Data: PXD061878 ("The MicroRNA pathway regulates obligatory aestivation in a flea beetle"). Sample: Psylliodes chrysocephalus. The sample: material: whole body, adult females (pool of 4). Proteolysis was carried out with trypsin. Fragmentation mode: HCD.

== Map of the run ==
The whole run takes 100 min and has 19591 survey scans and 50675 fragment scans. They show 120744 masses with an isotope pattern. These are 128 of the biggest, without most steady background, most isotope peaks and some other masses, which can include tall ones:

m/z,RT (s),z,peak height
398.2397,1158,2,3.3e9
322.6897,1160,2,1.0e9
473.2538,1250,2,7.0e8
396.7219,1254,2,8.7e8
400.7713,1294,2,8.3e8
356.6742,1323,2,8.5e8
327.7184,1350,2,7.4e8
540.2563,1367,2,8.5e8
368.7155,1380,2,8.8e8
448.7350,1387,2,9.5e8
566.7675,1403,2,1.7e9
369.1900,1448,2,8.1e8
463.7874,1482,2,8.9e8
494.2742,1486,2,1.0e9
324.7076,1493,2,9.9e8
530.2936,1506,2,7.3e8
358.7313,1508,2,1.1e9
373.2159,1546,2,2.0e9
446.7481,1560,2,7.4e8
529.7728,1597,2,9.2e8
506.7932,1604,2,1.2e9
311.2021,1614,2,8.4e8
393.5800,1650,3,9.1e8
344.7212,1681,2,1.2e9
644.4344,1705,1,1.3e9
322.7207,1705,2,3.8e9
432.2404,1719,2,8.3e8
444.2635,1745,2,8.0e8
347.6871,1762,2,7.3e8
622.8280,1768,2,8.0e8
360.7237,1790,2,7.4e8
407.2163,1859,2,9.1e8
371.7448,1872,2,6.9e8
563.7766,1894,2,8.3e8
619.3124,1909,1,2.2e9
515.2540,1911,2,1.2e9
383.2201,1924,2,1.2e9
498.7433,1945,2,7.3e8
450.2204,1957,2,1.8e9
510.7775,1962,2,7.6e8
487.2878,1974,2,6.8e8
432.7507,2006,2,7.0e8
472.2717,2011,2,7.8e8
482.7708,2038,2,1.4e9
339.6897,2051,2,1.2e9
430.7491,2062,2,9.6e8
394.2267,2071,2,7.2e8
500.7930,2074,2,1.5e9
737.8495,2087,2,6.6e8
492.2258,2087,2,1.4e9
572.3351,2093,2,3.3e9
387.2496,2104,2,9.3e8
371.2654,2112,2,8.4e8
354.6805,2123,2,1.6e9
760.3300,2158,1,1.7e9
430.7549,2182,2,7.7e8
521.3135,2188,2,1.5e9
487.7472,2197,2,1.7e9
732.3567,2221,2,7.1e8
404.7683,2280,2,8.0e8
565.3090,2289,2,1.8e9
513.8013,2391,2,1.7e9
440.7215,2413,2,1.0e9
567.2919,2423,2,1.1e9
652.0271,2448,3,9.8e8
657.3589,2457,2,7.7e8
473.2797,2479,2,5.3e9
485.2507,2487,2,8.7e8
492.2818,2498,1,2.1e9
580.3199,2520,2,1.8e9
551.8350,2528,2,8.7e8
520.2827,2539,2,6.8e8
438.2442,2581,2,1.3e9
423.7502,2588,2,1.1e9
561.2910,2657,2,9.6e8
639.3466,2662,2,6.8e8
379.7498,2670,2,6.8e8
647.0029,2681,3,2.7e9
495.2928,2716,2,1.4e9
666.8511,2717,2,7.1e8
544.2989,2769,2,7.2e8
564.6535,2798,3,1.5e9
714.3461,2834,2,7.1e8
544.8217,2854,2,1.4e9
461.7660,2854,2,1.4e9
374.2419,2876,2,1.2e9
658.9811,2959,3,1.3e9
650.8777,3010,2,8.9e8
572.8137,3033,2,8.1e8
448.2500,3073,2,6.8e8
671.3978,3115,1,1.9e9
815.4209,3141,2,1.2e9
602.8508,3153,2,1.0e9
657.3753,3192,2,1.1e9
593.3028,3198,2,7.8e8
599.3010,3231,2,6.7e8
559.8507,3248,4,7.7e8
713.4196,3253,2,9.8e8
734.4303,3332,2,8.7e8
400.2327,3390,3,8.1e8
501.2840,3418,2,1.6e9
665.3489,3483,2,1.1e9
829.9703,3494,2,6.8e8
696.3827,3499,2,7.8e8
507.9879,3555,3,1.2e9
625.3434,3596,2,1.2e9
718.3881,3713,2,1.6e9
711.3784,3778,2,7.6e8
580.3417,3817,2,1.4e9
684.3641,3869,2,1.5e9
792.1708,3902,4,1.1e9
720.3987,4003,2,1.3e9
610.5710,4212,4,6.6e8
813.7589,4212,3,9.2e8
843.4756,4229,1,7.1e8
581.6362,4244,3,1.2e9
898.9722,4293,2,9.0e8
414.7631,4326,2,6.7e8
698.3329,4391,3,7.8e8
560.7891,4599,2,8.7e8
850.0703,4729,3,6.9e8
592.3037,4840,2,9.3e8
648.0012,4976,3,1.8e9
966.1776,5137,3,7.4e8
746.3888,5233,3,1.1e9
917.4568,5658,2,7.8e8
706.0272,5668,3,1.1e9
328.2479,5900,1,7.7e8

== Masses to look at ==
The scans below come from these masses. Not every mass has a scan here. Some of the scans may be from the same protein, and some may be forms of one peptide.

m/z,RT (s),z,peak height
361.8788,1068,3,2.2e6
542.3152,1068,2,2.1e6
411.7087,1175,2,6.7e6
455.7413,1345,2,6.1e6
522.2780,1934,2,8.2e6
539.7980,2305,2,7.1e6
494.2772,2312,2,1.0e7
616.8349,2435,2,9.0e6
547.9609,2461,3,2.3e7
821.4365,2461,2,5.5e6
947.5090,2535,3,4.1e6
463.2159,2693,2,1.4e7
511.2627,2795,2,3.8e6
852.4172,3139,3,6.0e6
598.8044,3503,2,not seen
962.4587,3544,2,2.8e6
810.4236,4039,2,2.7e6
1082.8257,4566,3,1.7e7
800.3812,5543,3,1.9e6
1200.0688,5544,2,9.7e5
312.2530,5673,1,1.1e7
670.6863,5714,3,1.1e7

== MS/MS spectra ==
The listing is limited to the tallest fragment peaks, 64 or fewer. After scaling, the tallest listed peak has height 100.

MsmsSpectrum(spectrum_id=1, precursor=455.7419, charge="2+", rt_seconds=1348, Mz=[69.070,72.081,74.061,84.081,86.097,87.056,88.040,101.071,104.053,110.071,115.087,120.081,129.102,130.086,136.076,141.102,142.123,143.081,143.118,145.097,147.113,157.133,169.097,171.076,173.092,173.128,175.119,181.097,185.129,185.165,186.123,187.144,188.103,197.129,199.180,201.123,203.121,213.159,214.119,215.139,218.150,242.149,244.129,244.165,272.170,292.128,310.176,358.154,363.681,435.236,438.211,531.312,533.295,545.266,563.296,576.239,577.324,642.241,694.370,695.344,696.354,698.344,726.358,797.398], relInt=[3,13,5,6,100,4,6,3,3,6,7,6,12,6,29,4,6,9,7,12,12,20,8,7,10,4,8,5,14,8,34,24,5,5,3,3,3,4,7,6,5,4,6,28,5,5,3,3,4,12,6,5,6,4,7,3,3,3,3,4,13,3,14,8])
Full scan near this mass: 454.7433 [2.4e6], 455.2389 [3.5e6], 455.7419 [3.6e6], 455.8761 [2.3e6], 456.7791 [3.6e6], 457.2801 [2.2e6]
Labelled peaks: 175.119 is y1, 272.170 is y2, 435.236 is y3, 563.296 is y4, 726.358 is y5, 363.681 is y5++, 797.398 is y6, 185.129 is b2, 157.133 is a2, 86.097 is immonium L/I, 101.071 is immonium Q, 136.076 is immonium Y
Suggested sequence: LAYQYPR [0.99]
Protein: Venom dipeptidyl peptidase 4 (PSYICH_LOCUS9167, A0A9P0GFI0)

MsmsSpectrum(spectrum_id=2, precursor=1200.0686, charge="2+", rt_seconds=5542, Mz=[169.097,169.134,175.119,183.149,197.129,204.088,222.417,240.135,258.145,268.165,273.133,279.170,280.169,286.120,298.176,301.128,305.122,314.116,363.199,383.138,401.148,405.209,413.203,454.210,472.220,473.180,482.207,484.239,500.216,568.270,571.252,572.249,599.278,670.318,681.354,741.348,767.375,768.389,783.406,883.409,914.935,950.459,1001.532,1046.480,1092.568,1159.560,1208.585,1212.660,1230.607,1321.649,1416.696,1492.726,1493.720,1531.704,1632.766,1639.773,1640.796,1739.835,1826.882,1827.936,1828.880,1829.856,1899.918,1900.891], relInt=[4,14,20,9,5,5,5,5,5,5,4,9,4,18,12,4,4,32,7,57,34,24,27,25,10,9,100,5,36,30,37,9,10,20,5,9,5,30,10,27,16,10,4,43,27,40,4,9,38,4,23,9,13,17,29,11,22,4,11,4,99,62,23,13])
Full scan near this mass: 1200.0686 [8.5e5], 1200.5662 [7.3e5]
Labelled peaks: 175.119 is y1, 405.209 is y3, 568.270 is y4, 681.354 is y5, 768.389 is y6, 883.409 is y7, 1046.480 is y8, 1159.560 is y9, 1230.607 is y10, 1416.696 is y11, 1531.704 is y12, 1632.766 is y13, 1828.880 is y15, 914.935 is y15++, 1899.918 is y16, 950.459 is y16++, 314.116 is b3, 401.148 is b4, 500.216 is b5, 571.252 is b6, 767.375 is b8, 383.138 is b4-H2O, 482.207 is b5-H2O, 286.120 is a3, 472.220 is a5, 169.097 is int. AP, 169.134 is int. PV-CO, 197.129 is int. PV, 240.135 is int. GIS-H2O, 258.145 is int. GIS, 268.165 is int. VAP, 298.176 is int. PVT, 413.203 is int. PVTD, 599.278 is int. PVTDW, 670.318 is int. PVTDWA
Suggested sequence: C(pyrocam)GISVAPVTDWALYDSIYTER [0.70]
Protein: Venom dipeptidyl peptidase 4 (PSYICH_LOCUS9167, A0A9P0GFI0), if the peptide is right

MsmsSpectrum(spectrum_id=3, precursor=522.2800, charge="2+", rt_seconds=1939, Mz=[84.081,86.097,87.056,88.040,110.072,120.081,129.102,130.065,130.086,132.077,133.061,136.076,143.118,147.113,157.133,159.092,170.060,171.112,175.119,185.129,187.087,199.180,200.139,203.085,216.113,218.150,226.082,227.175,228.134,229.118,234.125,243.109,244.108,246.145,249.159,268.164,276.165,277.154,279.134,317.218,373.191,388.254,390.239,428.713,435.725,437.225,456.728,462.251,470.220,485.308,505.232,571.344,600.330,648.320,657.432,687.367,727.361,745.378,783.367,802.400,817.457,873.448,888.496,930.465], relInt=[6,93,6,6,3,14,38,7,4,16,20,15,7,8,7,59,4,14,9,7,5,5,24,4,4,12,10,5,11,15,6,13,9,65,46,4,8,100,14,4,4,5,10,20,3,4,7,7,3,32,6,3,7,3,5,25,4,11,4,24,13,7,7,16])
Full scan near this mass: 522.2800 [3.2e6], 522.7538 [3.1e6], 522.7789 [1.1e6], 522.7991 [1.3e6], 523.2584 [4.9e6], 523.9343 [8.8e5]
Labelled peaks: 147.113 is y1, 218.150 is y2, 317.218 is y3, 388.254 is y4, 485.308 is y5, 600.330 is y6, 687.367 is y7, 873.448 is y8, 437.225 is y8++, 930.465 is y9, 171.112 is b2, 129.102 is y1-H2O, 130.086 is y1-NH3, 200.139 is y2-H2O, 428.713 is y8-NH3++, 456.728 is y9-H2O++, 143.118 is a2, 268.164 is int. PAV, 84.081 is immonium K-NH3, 86.097 is immonium L/I, 88.040 is immonium D, 159.092 is immonium W
Suggested sequence: LGWSDPAVAK [0.99]
Protein: Ketoreductase domain-containing protein (PSYICH_LOCUS8297, A0A9P0CQE6)

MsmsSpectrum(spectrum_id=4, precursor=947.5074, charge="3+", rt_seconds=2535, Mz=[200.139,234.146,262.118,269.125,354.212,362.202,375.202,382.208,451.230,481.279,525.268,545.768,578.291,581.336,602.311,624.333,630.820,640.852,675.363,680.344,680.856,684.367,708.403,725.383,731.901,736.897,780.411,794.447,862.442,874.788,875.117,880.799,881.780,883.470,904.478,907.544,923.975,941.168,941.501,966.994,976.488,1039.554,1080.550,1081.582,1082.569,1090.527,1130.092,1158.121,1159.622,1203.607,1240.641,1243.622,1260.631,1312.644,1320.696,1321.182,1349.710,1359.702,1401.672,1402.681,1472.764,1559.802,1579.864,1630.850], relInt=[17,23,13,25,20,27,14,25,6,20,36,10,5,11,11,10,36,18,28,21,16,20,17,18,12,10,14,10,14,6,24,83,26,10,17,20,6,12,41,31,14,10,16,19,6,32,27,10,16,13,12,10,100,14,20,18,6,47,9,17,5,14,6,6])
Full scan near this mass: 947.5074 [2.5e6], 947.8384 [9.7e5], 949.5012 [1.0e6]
Labelled peaks: 234.146 is y2, 362.202 is y4, 525.268 is y5, 624.333 is y6, 725.383 is y7, 862.442 is y8, 976.488 is y9, 1090.527 is y10, 545.768 is y10++, 1203.607 is y11, 602.311 is y11++, 1260.631 is y12, 630.820 is y12++, 1359.702 is y13, 680.344 is y13++, 1472.764 is y14, 736.897 is y14++, 1559.802 is y15, 780.411 is y15++, 1630.850 is y16, 966.994 is y19++, 1080.550 is y21++, 1130.092 is y22++, 382.208 is b4, 1082.569 is b11, 1243.622 is y12-NH3, 451.230 is b5-H2O, 200.139 is a2, 354.212 is a4, 941.501 is precursor-H2O+++
Suggested sequence: K(fo)APGSIVNISSQASLVGLNNHTVYGASK [0.50]; else KAPGS(fo)IVNISSQASLVGLNNHTVYGASK [0.30]; else (fo)-KAPGSIVNISSQASLVGLNNHTVYGASK [0.10]
Positional isomers that this scan does not fully resolve.
Protein: Ketoreductase domain-containing protein (PSYICH_LOCUS8297, A0A9P0CQE6)

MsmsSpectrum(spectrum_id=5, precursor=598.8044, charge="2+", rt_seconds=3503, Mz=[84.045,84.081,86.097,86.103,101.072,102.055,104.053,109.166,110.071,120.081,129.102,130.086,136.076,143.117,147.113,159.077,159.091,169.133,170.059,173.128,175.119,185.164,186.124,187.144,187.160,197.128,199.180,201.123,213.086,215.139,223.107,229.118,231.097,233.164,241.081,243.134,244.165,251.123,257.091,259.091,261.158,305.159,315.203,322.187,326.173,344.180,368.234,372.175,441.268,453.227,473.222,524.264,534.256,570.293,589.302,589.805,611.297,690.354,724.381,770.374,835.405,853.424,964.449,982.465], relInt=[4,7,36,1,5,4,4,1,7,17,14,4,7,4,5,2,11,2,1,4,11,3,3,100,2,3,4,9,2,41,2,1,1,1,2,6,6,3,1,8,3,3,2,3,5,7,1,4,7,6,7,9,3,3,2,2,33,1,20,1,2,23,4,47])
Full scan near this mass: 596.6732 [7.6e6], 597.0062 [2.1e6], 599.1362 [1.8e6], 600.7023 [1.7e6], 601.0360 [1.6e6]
Labelled peaks: 175.119 is y1, 322.187 is y2, 453.227 is y3, 524.264 is y4, 611.297 is y5, 724.381 is y6, 853.424 is y7, 982.465 is y8, 215.139 is b2, 344.180 is b3, 473.222 is b4, 305.159 is y2-NH3, 835.405 is y7-H2O, 964.449 is y8-H2O, 197.128 is b2-H2O, 326.173 is b3-H2O, 187.144 is a2, 159.077 is int. SA, 173.128 is int. IS-CO, 201.123 is int. IS, 231.097 is int. EE-CO, 241.081 is int. EE-H2O, 243.134 is int. LE, 259.091 is int. EE, 372.175 is int. LEE, 84.045 is immonium E-H2O, 86.097 is immonium L/I, 102.055 is immonium E, 104.053 is immonium M, 120.081 is immonium F
Suggested sequence: TLEEISAMFR [0.99]
Protein: Major facilitator superfamily (MFS) profile domain-containing protein (PSYICH_LOCUS3484, A0A9P0CPH0)

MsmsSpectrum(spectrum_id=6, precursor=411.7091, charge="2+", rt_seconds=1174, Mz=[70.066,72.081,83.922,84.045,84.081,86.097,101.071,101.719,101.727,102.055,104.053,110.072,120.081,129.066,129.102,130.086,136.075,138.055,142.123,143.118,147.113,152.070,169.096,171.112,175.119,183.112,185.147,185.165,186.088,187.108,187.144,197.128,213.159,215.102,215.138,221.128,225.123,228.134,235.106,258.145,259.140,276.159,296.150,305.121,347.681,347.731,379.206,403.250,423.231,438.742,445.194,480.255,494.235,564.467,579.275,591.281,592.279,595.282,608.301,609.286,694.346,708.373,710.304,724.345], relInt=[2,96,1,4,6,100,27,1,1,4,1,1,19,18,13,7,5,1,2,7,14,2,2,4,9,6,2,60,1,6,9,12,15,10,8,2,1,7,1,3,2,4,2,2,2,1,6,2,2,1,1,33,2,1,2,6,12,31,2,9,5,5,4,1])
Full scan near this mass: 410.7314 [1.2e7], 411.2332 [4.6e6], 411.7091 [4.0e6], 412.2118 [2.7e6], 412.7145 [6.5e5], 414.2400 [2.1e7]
Labelled peaks: 175.119 is y1, 423.231 is y3, 480.255 is y4, 595.282 is y5, 694.346 is y6, 347.681 is y6++, 129.066 is b2, 228.134 is b3, 259.140 is y2-NH3, 101.071 is a2, 72.081 is immonium V, 120.081 is immonium F
Suggested sequence: GAVDGFTR [0.98]
Protein: Ketoreductase domain-containing protein (PSYICH_LOCUS8297, A0A9P0CQE6)

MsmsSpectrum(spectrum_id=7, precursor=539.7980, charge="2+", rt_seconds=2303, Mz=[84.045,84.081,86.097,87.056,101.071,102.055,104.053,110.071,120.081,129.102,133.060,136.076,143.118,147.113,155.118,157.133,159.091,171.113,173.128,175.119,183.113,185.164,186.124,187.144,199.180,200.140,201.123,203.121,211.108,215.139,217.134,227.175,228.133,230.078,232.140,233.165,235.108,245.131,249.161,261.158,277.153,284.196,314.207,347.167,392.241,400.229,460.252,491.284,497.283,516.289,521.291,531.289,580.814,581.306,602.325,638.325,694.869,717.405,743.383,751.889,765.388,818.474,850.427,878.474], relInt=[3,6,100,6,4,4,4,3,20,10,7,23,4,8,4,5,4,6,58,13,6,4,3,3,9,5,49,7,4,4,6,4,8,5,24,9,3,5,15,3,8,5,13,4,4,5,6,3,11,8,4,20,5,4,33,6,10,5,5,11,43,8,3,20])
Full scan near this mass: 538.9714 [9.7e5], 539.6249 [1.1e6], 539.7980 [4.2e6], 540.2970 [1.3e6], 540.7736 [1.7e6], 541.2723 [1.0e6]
Labelled peaks: 175.119 is y1, 232.140 is y2, 347.167 is y3, 460.252 is y4, 531.289 is y5, 602.325 is y6, 765.388 is y7, 878.474 is y8, 201.123 is b2, 314.207 is b3, 183.113 is b2-H2O, 173.128 is a2, 199.180 is int. II-CO, 227.175 is int. II, 235.108 is int. YA, 249.161 is int. IY-CO, 277.153 is int. IY, 86.097 is immonium L/I, 136.076 is immonium Y
Suggested sequence: SIIYAAIDGR [0.99]
Protein: Venom dipeptidyl peptidase 4 (PSYICH_LOCUS9167, A0A9P0GFI0)

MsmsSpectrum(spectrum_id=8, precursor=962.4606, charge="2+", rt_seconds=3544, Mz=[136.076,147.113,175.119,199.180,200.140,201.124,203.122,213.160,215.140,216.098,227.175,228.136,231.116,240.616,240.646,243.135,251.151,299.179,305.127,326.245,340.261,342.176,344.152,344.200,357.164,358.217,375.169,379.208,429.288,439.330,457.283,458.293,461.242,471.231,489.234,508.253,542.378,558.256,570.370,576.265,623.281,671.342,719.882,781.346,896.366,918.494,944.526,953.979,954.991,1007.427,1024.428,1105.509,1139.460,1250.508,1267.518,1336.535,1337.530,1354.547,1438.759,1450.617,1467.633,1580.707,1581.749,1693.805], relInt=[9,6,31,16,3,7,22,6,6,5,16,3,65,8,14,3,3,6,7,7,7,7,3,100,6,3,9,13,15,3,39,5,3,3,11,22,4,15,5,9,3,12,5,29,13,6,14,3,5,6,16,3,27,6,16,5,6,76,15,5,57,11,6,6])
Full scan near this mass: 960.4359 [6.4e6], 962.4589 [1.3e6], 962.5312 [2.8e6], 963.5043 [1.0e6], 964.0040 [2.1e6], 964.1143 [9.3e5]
Labelled peaks: 175.119 is y1, 379.208 is y3, 508.253 is y4, 623.281 is y5, 781.346 is y7, 896.366 is y8, 1024.428 is y9, 1139.460 is y10, 1267.518 is y11, 1354.547 is y12, 1467.633 is y13, 1580.707 is y14, 1693.805 is y15, 231.116 is b2, 344.200 is b3, 457.283 is b4, 570.370 is b5, 1336.535 is y12-H2O, 1337.530 is y12-NH3, 1450.617 is y13-NH3, 203.122 is a2, 429.288 is a4, 199.180 is int. LI-CO, 201.124 is int. LS, 213.160 is int. VL, 216.098 is int. SQ, 227.175 is int. LI, 326.245 is int. VLI, 340.261 is int. LIL, 439.330 is int. VLIL
Suggested sequence: MVLILSQDQDGTDEGFR [0.99]
Protein: Venom dipeptidyl peptidase 4 (PSYICH_LOCUS9167, A0A9P0GFI0)

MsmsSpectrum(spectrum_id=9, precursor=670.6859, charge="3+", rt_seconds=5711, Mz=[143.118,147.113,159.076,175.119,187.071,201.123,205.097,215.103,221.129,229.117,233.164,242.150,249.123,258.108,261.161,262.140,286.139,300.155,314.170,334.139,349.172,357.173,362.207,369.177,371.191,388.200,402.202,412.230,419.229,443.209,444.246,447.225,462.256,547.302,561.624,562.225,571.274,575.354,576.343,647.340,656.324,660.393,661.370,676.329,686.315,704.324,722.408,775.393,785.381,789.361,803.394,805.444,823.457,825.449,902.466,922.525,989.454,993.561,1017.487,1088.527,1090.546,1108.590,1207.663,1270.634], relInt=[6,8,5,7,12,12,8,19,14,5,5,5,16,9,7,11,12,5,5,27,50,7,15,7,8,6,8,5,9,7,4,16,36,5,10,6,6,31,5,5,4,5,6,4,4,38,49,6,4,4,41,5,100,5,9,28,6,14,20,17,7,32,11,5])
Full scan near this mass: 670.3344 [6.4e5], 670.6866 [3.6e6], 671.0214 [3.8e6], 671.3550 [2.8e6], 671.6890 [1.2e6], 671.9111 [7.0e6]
Labelled peaks: 147.113 is y1, 262.140 is y2, 349.172 is y3, 462.256 is y4, 722.408 is y6, 823.457 is y7, 412.230 is y7++, 922.525 is y8, 993.561 is y9, 1108.590 is y10, 1207.663 is y11, 205.097 is b2, 334.139 is b3, 447.225 is b4, 704.324 is b6, 803.394 is b7, 902.466 is b8, 1017.487 is b9, 1088.527 is b10, 444.246 is y4-H2O, 805.444 is y7-H2O, 686.315 is b6-H2O, 785.381 is b7-H2O, 1270.634 is b12-H2O, 419.229 is a4, 676.329 is a6, 159.076 is int. GE-CO, 187.071 is int. GE, 201.123 is int. VT, 215.103 is int. VD, 221.129 is int. TF-CO, 229.117 is int. EV, 233.164 is int. FL-CO, 242.150 is int. IQ, 249.123 is int. TF, 258.108 is int. QE, 261.161 is int. FL, 286.139 is int. VDA, 300.155 is int. GEI, 314.170 is int. VVD, 362.207 is int. TFL, 371.191 is int. EIQ
Suggested sequence: FGEIQEVVDAVTFLISDK [0.99]
Protein: Ketoreductase domain-containing protein (PSYICH_LOCUS8297, A0A9P0CQE6)

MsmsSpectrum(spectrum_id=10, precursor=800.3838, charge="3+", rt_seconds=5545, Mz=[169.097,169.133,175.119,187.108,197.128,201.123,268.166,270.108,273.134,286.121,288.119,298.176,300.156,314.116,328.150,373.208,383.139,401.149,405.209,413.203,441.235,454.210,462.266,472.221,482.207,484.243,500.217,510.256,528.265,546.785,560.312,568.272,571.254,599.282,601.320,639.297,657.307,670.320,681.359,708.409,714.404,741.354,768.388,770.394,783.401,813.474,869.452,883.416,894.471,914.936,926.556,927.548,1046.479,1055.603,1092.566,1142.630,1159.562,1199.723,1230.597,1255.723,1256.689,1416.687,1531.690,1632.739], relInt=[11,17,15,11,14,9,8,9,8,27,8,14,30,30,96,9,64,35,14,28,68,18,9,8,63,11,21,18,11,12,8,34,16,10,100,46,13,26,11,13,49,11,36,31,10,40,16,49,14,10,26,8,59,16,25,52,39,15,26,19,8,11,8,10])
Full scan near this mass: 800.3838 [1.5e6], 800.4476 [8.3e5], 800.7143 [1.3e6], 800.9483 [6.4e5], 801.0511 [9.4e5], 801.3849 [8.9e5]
Labelled peaks: 175.119 is y1, 405.209 is y3, 568.272 is y4, 681.359 is y5, 768.388 is y6, 883.416 is y7, 1046.479 is y8, 1159.562 is y9, 1230.597 is y10, 1416.687 is y11, 914.936 is y15++, 314.116 is b3, 401.149 is b4, 500.217 is b5, 571.254 is b6, 383.139 is b4-H2O, 482.207 is b5-H2O, 286.121 is a3, 472.221 is a5, 268.166 is int. VAP, 298.176 is int. PVT, 413.203 is int. PVTD, 599.282 is int. PVTDW, 670.320 is int. PVTDWA
Suggested sequence: C(pyrocam)GISVAPVTDWALYDSIYTER [0.40]
Protein: Venom dipeptidyl peptidase 4 (PSYICH_LOCUS9167, A0A9P0GFI0), if the peptide is right

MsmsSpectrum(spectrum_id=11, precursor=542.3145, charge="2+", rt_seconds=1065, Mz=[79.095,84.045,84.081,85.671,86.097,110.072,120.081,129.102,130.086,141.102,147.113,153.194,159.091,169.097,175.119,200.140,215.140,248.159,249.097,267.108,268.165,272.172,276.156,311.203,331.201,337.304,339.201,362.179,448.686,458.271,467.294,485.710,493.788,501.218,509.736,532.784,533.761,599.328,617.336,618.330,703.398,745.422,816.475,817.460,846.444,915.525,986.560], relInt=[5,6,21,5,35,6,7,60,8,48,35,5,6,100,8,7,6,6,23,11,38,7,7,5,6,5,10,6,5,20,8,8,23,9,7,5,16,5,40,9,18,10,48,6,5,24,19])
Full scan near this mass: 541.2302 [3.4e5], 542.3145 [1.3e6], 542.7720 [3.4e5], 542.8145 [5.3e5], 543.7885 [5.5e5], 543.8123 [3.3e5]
Labelled peaks: 147.113 is y1, 276.156 is y2, 617.336 is y5, 745.422 is y6, 816.475 is y7, 915.525 is y8, 458.271 is y8++, 986.560 is y9, 493.788 is y9++, 169.097 is b2, 268.165 is b3, 339.201 is b4, 467.294 is b5, 129.102 is y1-H2O, 130.086 is y1-NH3, 599.328 is y5-H2O, 141.102 is a2, 200.140 is int. AK, 84.045 is immonium E-H2O, 84.081 is immonium K-NH3, 86.097 is immonium L/I
Suggested sequence: PAVAKPMLEK [0.99]
Protein: Ketoreductase domain-containing protein (PSYICH_LOCUS8297, A0A9P0CQE6)

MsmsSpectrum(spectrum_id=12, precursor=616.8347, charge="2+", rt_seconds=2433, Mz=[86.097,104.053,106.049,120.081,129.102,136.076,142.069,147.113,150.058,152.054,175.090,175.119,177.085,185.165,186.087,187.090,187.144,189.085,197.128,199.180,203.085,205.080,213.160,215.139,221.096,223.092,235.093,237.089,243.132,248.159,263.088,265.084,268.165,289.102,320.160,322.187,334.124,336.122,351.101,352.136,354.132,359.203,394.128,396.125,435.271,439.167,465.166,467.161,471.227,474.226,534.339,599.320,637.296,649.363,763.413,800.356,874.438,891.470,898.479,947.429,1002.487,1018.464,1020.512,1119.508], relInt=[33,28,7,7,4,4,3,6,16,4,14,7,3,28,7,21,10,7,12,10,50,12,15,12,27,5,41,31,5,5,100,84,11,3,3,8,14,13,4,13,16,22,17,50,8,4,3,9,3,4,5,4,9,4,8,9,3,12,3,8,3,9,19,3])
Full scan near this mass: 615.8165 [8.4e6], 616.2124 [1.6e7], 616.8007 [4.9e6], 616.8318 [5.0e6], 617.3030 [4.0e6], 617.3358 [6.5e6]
Labelled peaks: 175.119 is y1, 322.187 is y2, 435.271 is y3, 534.339 is y4, 649.363 is y5, 763.413 is y6, 891.470 is y7, 1020.512 is y8, 213.160 is b2, 874.438 is y7-NH3, 185.165 is a2, 86.097 is immonium L/I, 120.081 is immonium F
Suggested sequence: VLEQNDVLFR [0.99]
Protein: Venom dipeptidyl peptidase 4 (PSYICH_LOCUS9167, A0A9P0GFI0)

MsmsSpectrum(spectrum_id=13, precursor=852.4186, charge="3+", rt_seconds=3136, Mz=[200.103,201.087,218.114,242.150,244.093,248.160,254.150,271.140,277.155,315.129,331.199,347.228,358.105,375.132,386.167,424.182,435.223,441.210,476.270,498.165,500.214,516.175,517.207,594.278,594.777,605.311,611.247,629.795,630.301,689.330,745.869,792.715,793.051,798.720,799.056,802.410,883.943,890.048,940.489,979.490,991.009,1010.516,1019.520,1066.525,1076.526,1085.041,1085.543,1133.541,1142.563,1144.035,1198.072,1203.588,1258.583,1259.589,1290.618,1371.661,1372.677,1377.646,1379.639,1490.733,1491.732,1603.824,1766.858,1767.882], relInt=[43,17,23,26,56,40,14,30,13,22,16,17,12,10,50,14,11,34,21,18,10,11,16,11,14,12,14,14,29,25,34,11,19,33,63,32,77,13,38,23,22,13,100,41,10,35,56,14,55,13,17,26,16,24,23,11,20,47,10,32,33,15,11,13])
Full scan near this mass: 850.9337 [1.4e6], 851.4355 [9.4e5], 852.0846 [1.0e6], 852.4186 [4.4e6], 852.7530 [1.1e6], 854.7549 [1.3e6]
Labelled peaks: 248.160 is y2, 347.228 is y3, 476.270 is y4, 605.311 is y5, 979.490 is y9, 1066.525 is y10, 1203.588 is y11, 1290.618 is y12, 1377.646 is y13, 689.330 is y13++, 1490.733 is y14, 745.869 is y14++, 1603.824 is y15, 802.410 is y15++, 883.943 is y16++, 940.489 is y17++, 991.009 is y18++, 1019.520 is y19++, 1085.041 is y20++, 1142.563 is y21++, 271.140 is b3, 386.167 is b4, 517.207 is b5, 1010.516 is y19-H2O++, 1076.526 is y20-NH3++, 1133.541 is y21-H2O++, 1198.072 is y22-NH3++, 200.103 is int. AQ, 244.093 is int. QD, 277.155 is int. IY, 315.129 is int. AQD, 375.132 is int. QDM, 435.223 is int. GTIY, 1085.543 is y20++ isotope, 1491.732 is y14 isotope
Suggested sequence: AAQDMGTIYILSSHSSSSIEEVTK isolated at M+1 [0.99]
Protein: (S)-2-hydroxy-acid oxidase (PSYICH_LOCUS8365, A0A9P0GAG7)

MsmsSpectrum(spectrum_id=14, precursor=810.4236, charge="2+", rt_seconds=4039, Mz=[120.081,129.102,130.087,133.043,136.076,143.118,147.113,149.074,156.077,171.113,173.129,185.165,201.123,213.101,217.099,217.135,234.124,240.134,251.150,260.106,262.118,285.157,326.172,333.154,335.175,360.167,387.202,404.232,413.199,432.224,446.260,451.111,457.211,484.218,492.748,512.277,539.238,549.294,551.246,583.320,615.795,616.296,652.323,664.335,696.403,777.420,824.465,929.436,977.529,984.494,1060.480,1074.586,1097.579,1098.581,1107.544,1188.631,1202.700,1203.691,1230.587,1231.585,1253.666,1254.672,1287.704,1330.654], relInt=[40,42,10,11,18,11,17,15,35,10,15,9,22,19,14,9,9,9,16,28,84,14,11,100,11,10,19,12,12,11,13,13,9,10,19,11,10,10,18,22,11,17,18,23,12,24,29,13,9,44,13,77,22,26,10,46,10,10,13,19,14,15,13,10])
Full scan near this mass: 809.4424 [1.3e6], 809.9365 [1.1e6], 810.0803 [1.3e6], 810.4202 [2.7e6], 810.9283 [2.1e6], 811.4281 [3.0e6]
Labelled peaks: 147.113 is y1, 335.175 is y3, 551.246 is y5, 664.335 is y6, 777.420 is y7, 977.529 is y9, 1074.586 is y10, 1188.631 is y11, 1287.704 is y12, 262.118 is b2, 333.154 is b3, 432.224 is b4, 129.102 is y1-H2O, 130.087 is y1-NH3, 234.124 is a2, 404.232 is a4, 285.157 is int. NAV, 120.081 is immonium F
Suggested sequence: FNAVNPTVILTDMGK [0.99]
Protein: Ketoreductase domain-containing protein (PSYICH_LOCUS8297, A0A9P0CQE6)

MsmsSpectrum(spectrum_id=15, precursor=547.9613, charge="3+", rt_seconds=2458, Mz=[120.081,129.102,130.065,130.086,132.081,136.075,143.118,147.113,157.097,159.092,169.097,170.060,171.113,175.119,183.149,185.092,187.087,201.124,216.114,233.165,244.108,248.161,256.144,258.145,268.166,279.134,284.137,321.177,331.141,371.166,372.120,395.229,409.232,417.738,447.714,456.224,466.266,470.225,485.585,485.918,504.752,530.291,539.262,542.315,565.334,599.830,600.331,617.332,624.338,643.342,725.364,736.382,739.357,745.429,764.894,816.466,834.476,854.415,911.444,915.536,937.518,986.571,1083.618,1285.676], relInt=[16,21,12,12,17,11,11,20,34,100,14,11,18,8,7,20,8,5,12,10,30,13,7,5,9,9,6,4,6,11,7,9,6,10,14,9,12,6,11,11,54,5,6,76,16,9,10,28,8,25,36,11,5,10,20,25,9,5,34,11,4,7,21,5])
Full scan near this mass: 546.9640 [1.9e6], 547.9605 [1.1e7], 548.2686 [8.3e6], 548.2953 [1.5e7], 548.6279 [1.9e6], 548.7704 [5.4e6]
Against scan 11, this peptide measures about 558.25 Da heavier. Shared peaks include that scan's y1, y5, y6, y7, y8 and y9.
Labelled peaks: 147.113 is y1, 617.332 is y5, 745.429 is y6, 816.466 is y7, 915.536 is y8, 986.571 is y9, 1083.618 is y10, 542.315 is y10++, 599.830 is y11++, 1285.676 is y12, 643.342 is y12++, 736.382 is y13++, 764.894 is y14++, 171.113 is b2, 129.102 is y1-H2O, 130.086 is y1-NH3, 258.145 is y2-H2O, 504.752 is b10-NH3++, 143.118 is a2, 169.097 is int. PA, 216.114 is int. GW-CO, 244.108 is int. GW, 268.166 is int. PAV, 331.141 is int. GWS, 159.092 is immonium W, 600.331 is y11++ isotope
Suggested sequence: LGWSDPAVAKPMLEK [0.99]
Protein: Ketoreductase domain-containing protein (PSYICH_LOCUS8297, A0A9P0CQE6)
Probable second peptide in the scan: SPWC(cam)VAFTK/2 at m/z 548.27, with 185.092 is b2, 248.161 is y2, 395.229 is y3, 466.266 is y4, 565.334 is y5, 725.364 is y6, 911.444 is y7

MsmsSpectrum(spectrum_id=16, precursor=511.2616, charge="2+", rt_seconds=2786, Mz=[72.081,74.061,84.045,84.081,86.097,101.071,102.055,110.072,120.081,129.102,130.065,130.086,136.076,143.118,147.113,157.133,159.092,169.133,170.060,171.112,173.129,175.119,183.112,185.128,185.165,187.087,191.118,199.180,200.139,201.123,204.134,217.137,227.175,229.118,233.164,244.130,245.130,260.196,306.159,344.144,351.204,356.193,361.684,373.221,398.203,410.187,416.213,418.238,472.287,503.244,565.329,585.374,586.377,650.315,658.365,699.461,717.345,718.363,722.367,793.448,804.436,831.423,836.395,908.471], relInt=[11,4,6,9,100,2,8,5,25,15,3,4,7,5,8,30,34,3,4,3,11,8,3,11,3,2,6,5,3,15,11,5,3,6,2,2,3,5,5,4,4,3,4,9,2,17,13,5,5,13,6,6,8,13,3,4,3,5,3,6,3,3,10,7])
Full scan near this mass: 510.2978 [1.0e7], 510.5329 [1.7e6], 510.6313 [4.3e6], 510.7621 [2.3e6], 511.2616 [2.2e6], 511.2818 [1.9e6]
Labelled peaks: 147.113 is y1, 204.134 is y2, 416.213 is y4, 503.244 is y5, 650.315 is y6, 836.395 is y7, 185.128 is b2, 129.102 is y1-H2O, 130.086 is y1-NH3, 398.203 is y4-H2O, 410.187 is y7-NH3++, 157.133 is a2, 84.081 is immonium K-NH3, 86.097 is immonium L/I, 120.081 is immonium F, 159.092 is immonium W
Suggested sequence: ALWFSPDGK isolated at M+1 [0.99]
Protein: Venom dipeptidyl peptidase 4 (PSYICH_LOCUS9167, A0A9P0GFI0)

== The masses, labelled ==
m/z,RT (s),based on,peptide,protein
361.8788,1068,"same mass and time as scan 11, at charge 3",PAVAKPMLEK,Ketoreductase domain-containing protein (A0A9P0CQE6)
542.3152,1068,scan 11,PAVAKPMLEK,Ketoreductase domain-containing protein (A0A9P0CQE6)
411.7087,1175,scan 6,GAVDGFTR,Ketoreductase domain-containing protein (A0A9P0CQE6)
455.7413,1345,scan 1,LAYQYPR,Venom dipeptidyl peptidase 4 (A0A9P0GFI0)
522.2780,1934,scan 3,LGWSDPAVAK,Ketoreductase domain-containing protein (A0A9P0CQE6)
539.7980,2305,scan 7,SIIYAAIDGR,Venom dipeptidyl peptidase 4 (A0A9P0GFI0)
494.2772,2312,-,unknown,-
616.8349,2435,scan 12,VLEQNDVLFR,Venom dipeptidyl peptidase 4 (A0A9P0GFI0)
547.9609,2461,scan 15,LGWSDPAVAKPMLEK,Ketoreductase domain-containing protein (A0A9P0CQE6)
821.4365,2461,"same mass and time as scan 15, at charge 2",LGWSDPAVAKPMLEK,Ketoreductase domain-containing protein (A0A9P0CQE6)
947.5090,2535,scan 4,K(fo)APGSIVNISSQASLVGLNNHTVYGASK (site uncertain),Ketoreductase domain-containing protein (A0A9P0CQE6)
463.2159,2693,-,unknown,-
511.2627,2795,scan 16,ALWFSPDGK isolated at M+1,Venom dipeptidyl peptidase 4 (A0A9P0GFI0)
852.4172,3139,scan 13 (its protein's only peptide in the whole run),AAQDMGTIYILSSHSSSSIEEVTK isolated at M+1,(S)-2-hydroxy-acid oxidase (A0A9P0GAG7) (rests on one peptide)
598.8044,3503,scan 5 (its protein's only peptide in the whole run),TLEEISAMFR,Major facilitator superfamily (MFS) profile domain-containing protein (A0A9P0CPH0) (rests on one peptide)
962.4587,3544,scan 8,MVLILSQDQDGTDEGFR,Venom dipeptidyl peptidase 4 (A0A9P0GFI0)
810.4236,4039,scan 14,FNAVNPTVILTDMGK,Ketoreductase domain-containing protein (A0A9P0CQE6)
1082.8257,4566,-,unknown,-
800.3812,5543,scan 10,C(pyrocam)GISVAPVTDWALYDSIYTER (only a guess),"Venom dipeptidyl peptidase 4 (A0A9P0GFI0), if the peptide is right"
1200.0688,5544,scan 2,C(pyrocam)GISVAPVTDWALYDSIYTER (uncertain),"Venom dipeptidyl peptidase 4 (A0A9P0GFI0), if the peptide is right"
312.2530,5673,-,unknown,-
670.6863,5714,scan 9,FGEIQEVVDAVTFLISDK,Ketoreductase domain-containing protein (A0A9P0CQE6)

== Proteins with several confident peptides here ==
- Scans 1, 7, 8, 12 and 16: 5 peptides of Venom dipeptidyl peptidase 4 (PSYICH_LOCUS9167, A0A9P0GFI0). These scans cover residues 247-255, 281-287, 396-412, 611-620 and 763-772 of its 807 residues. Scans 2 and 10 may belong here too.
- Scans 3, 4, 6, 9, 11, 14 and 15: 7 peptides of Ketoreductase domain-containing protein (PSYICH_LOCUS8297, A0A9P0CQE6). These scans cover residues 154-161, 174-203, 264-291 and 347-364 of its 382 residues.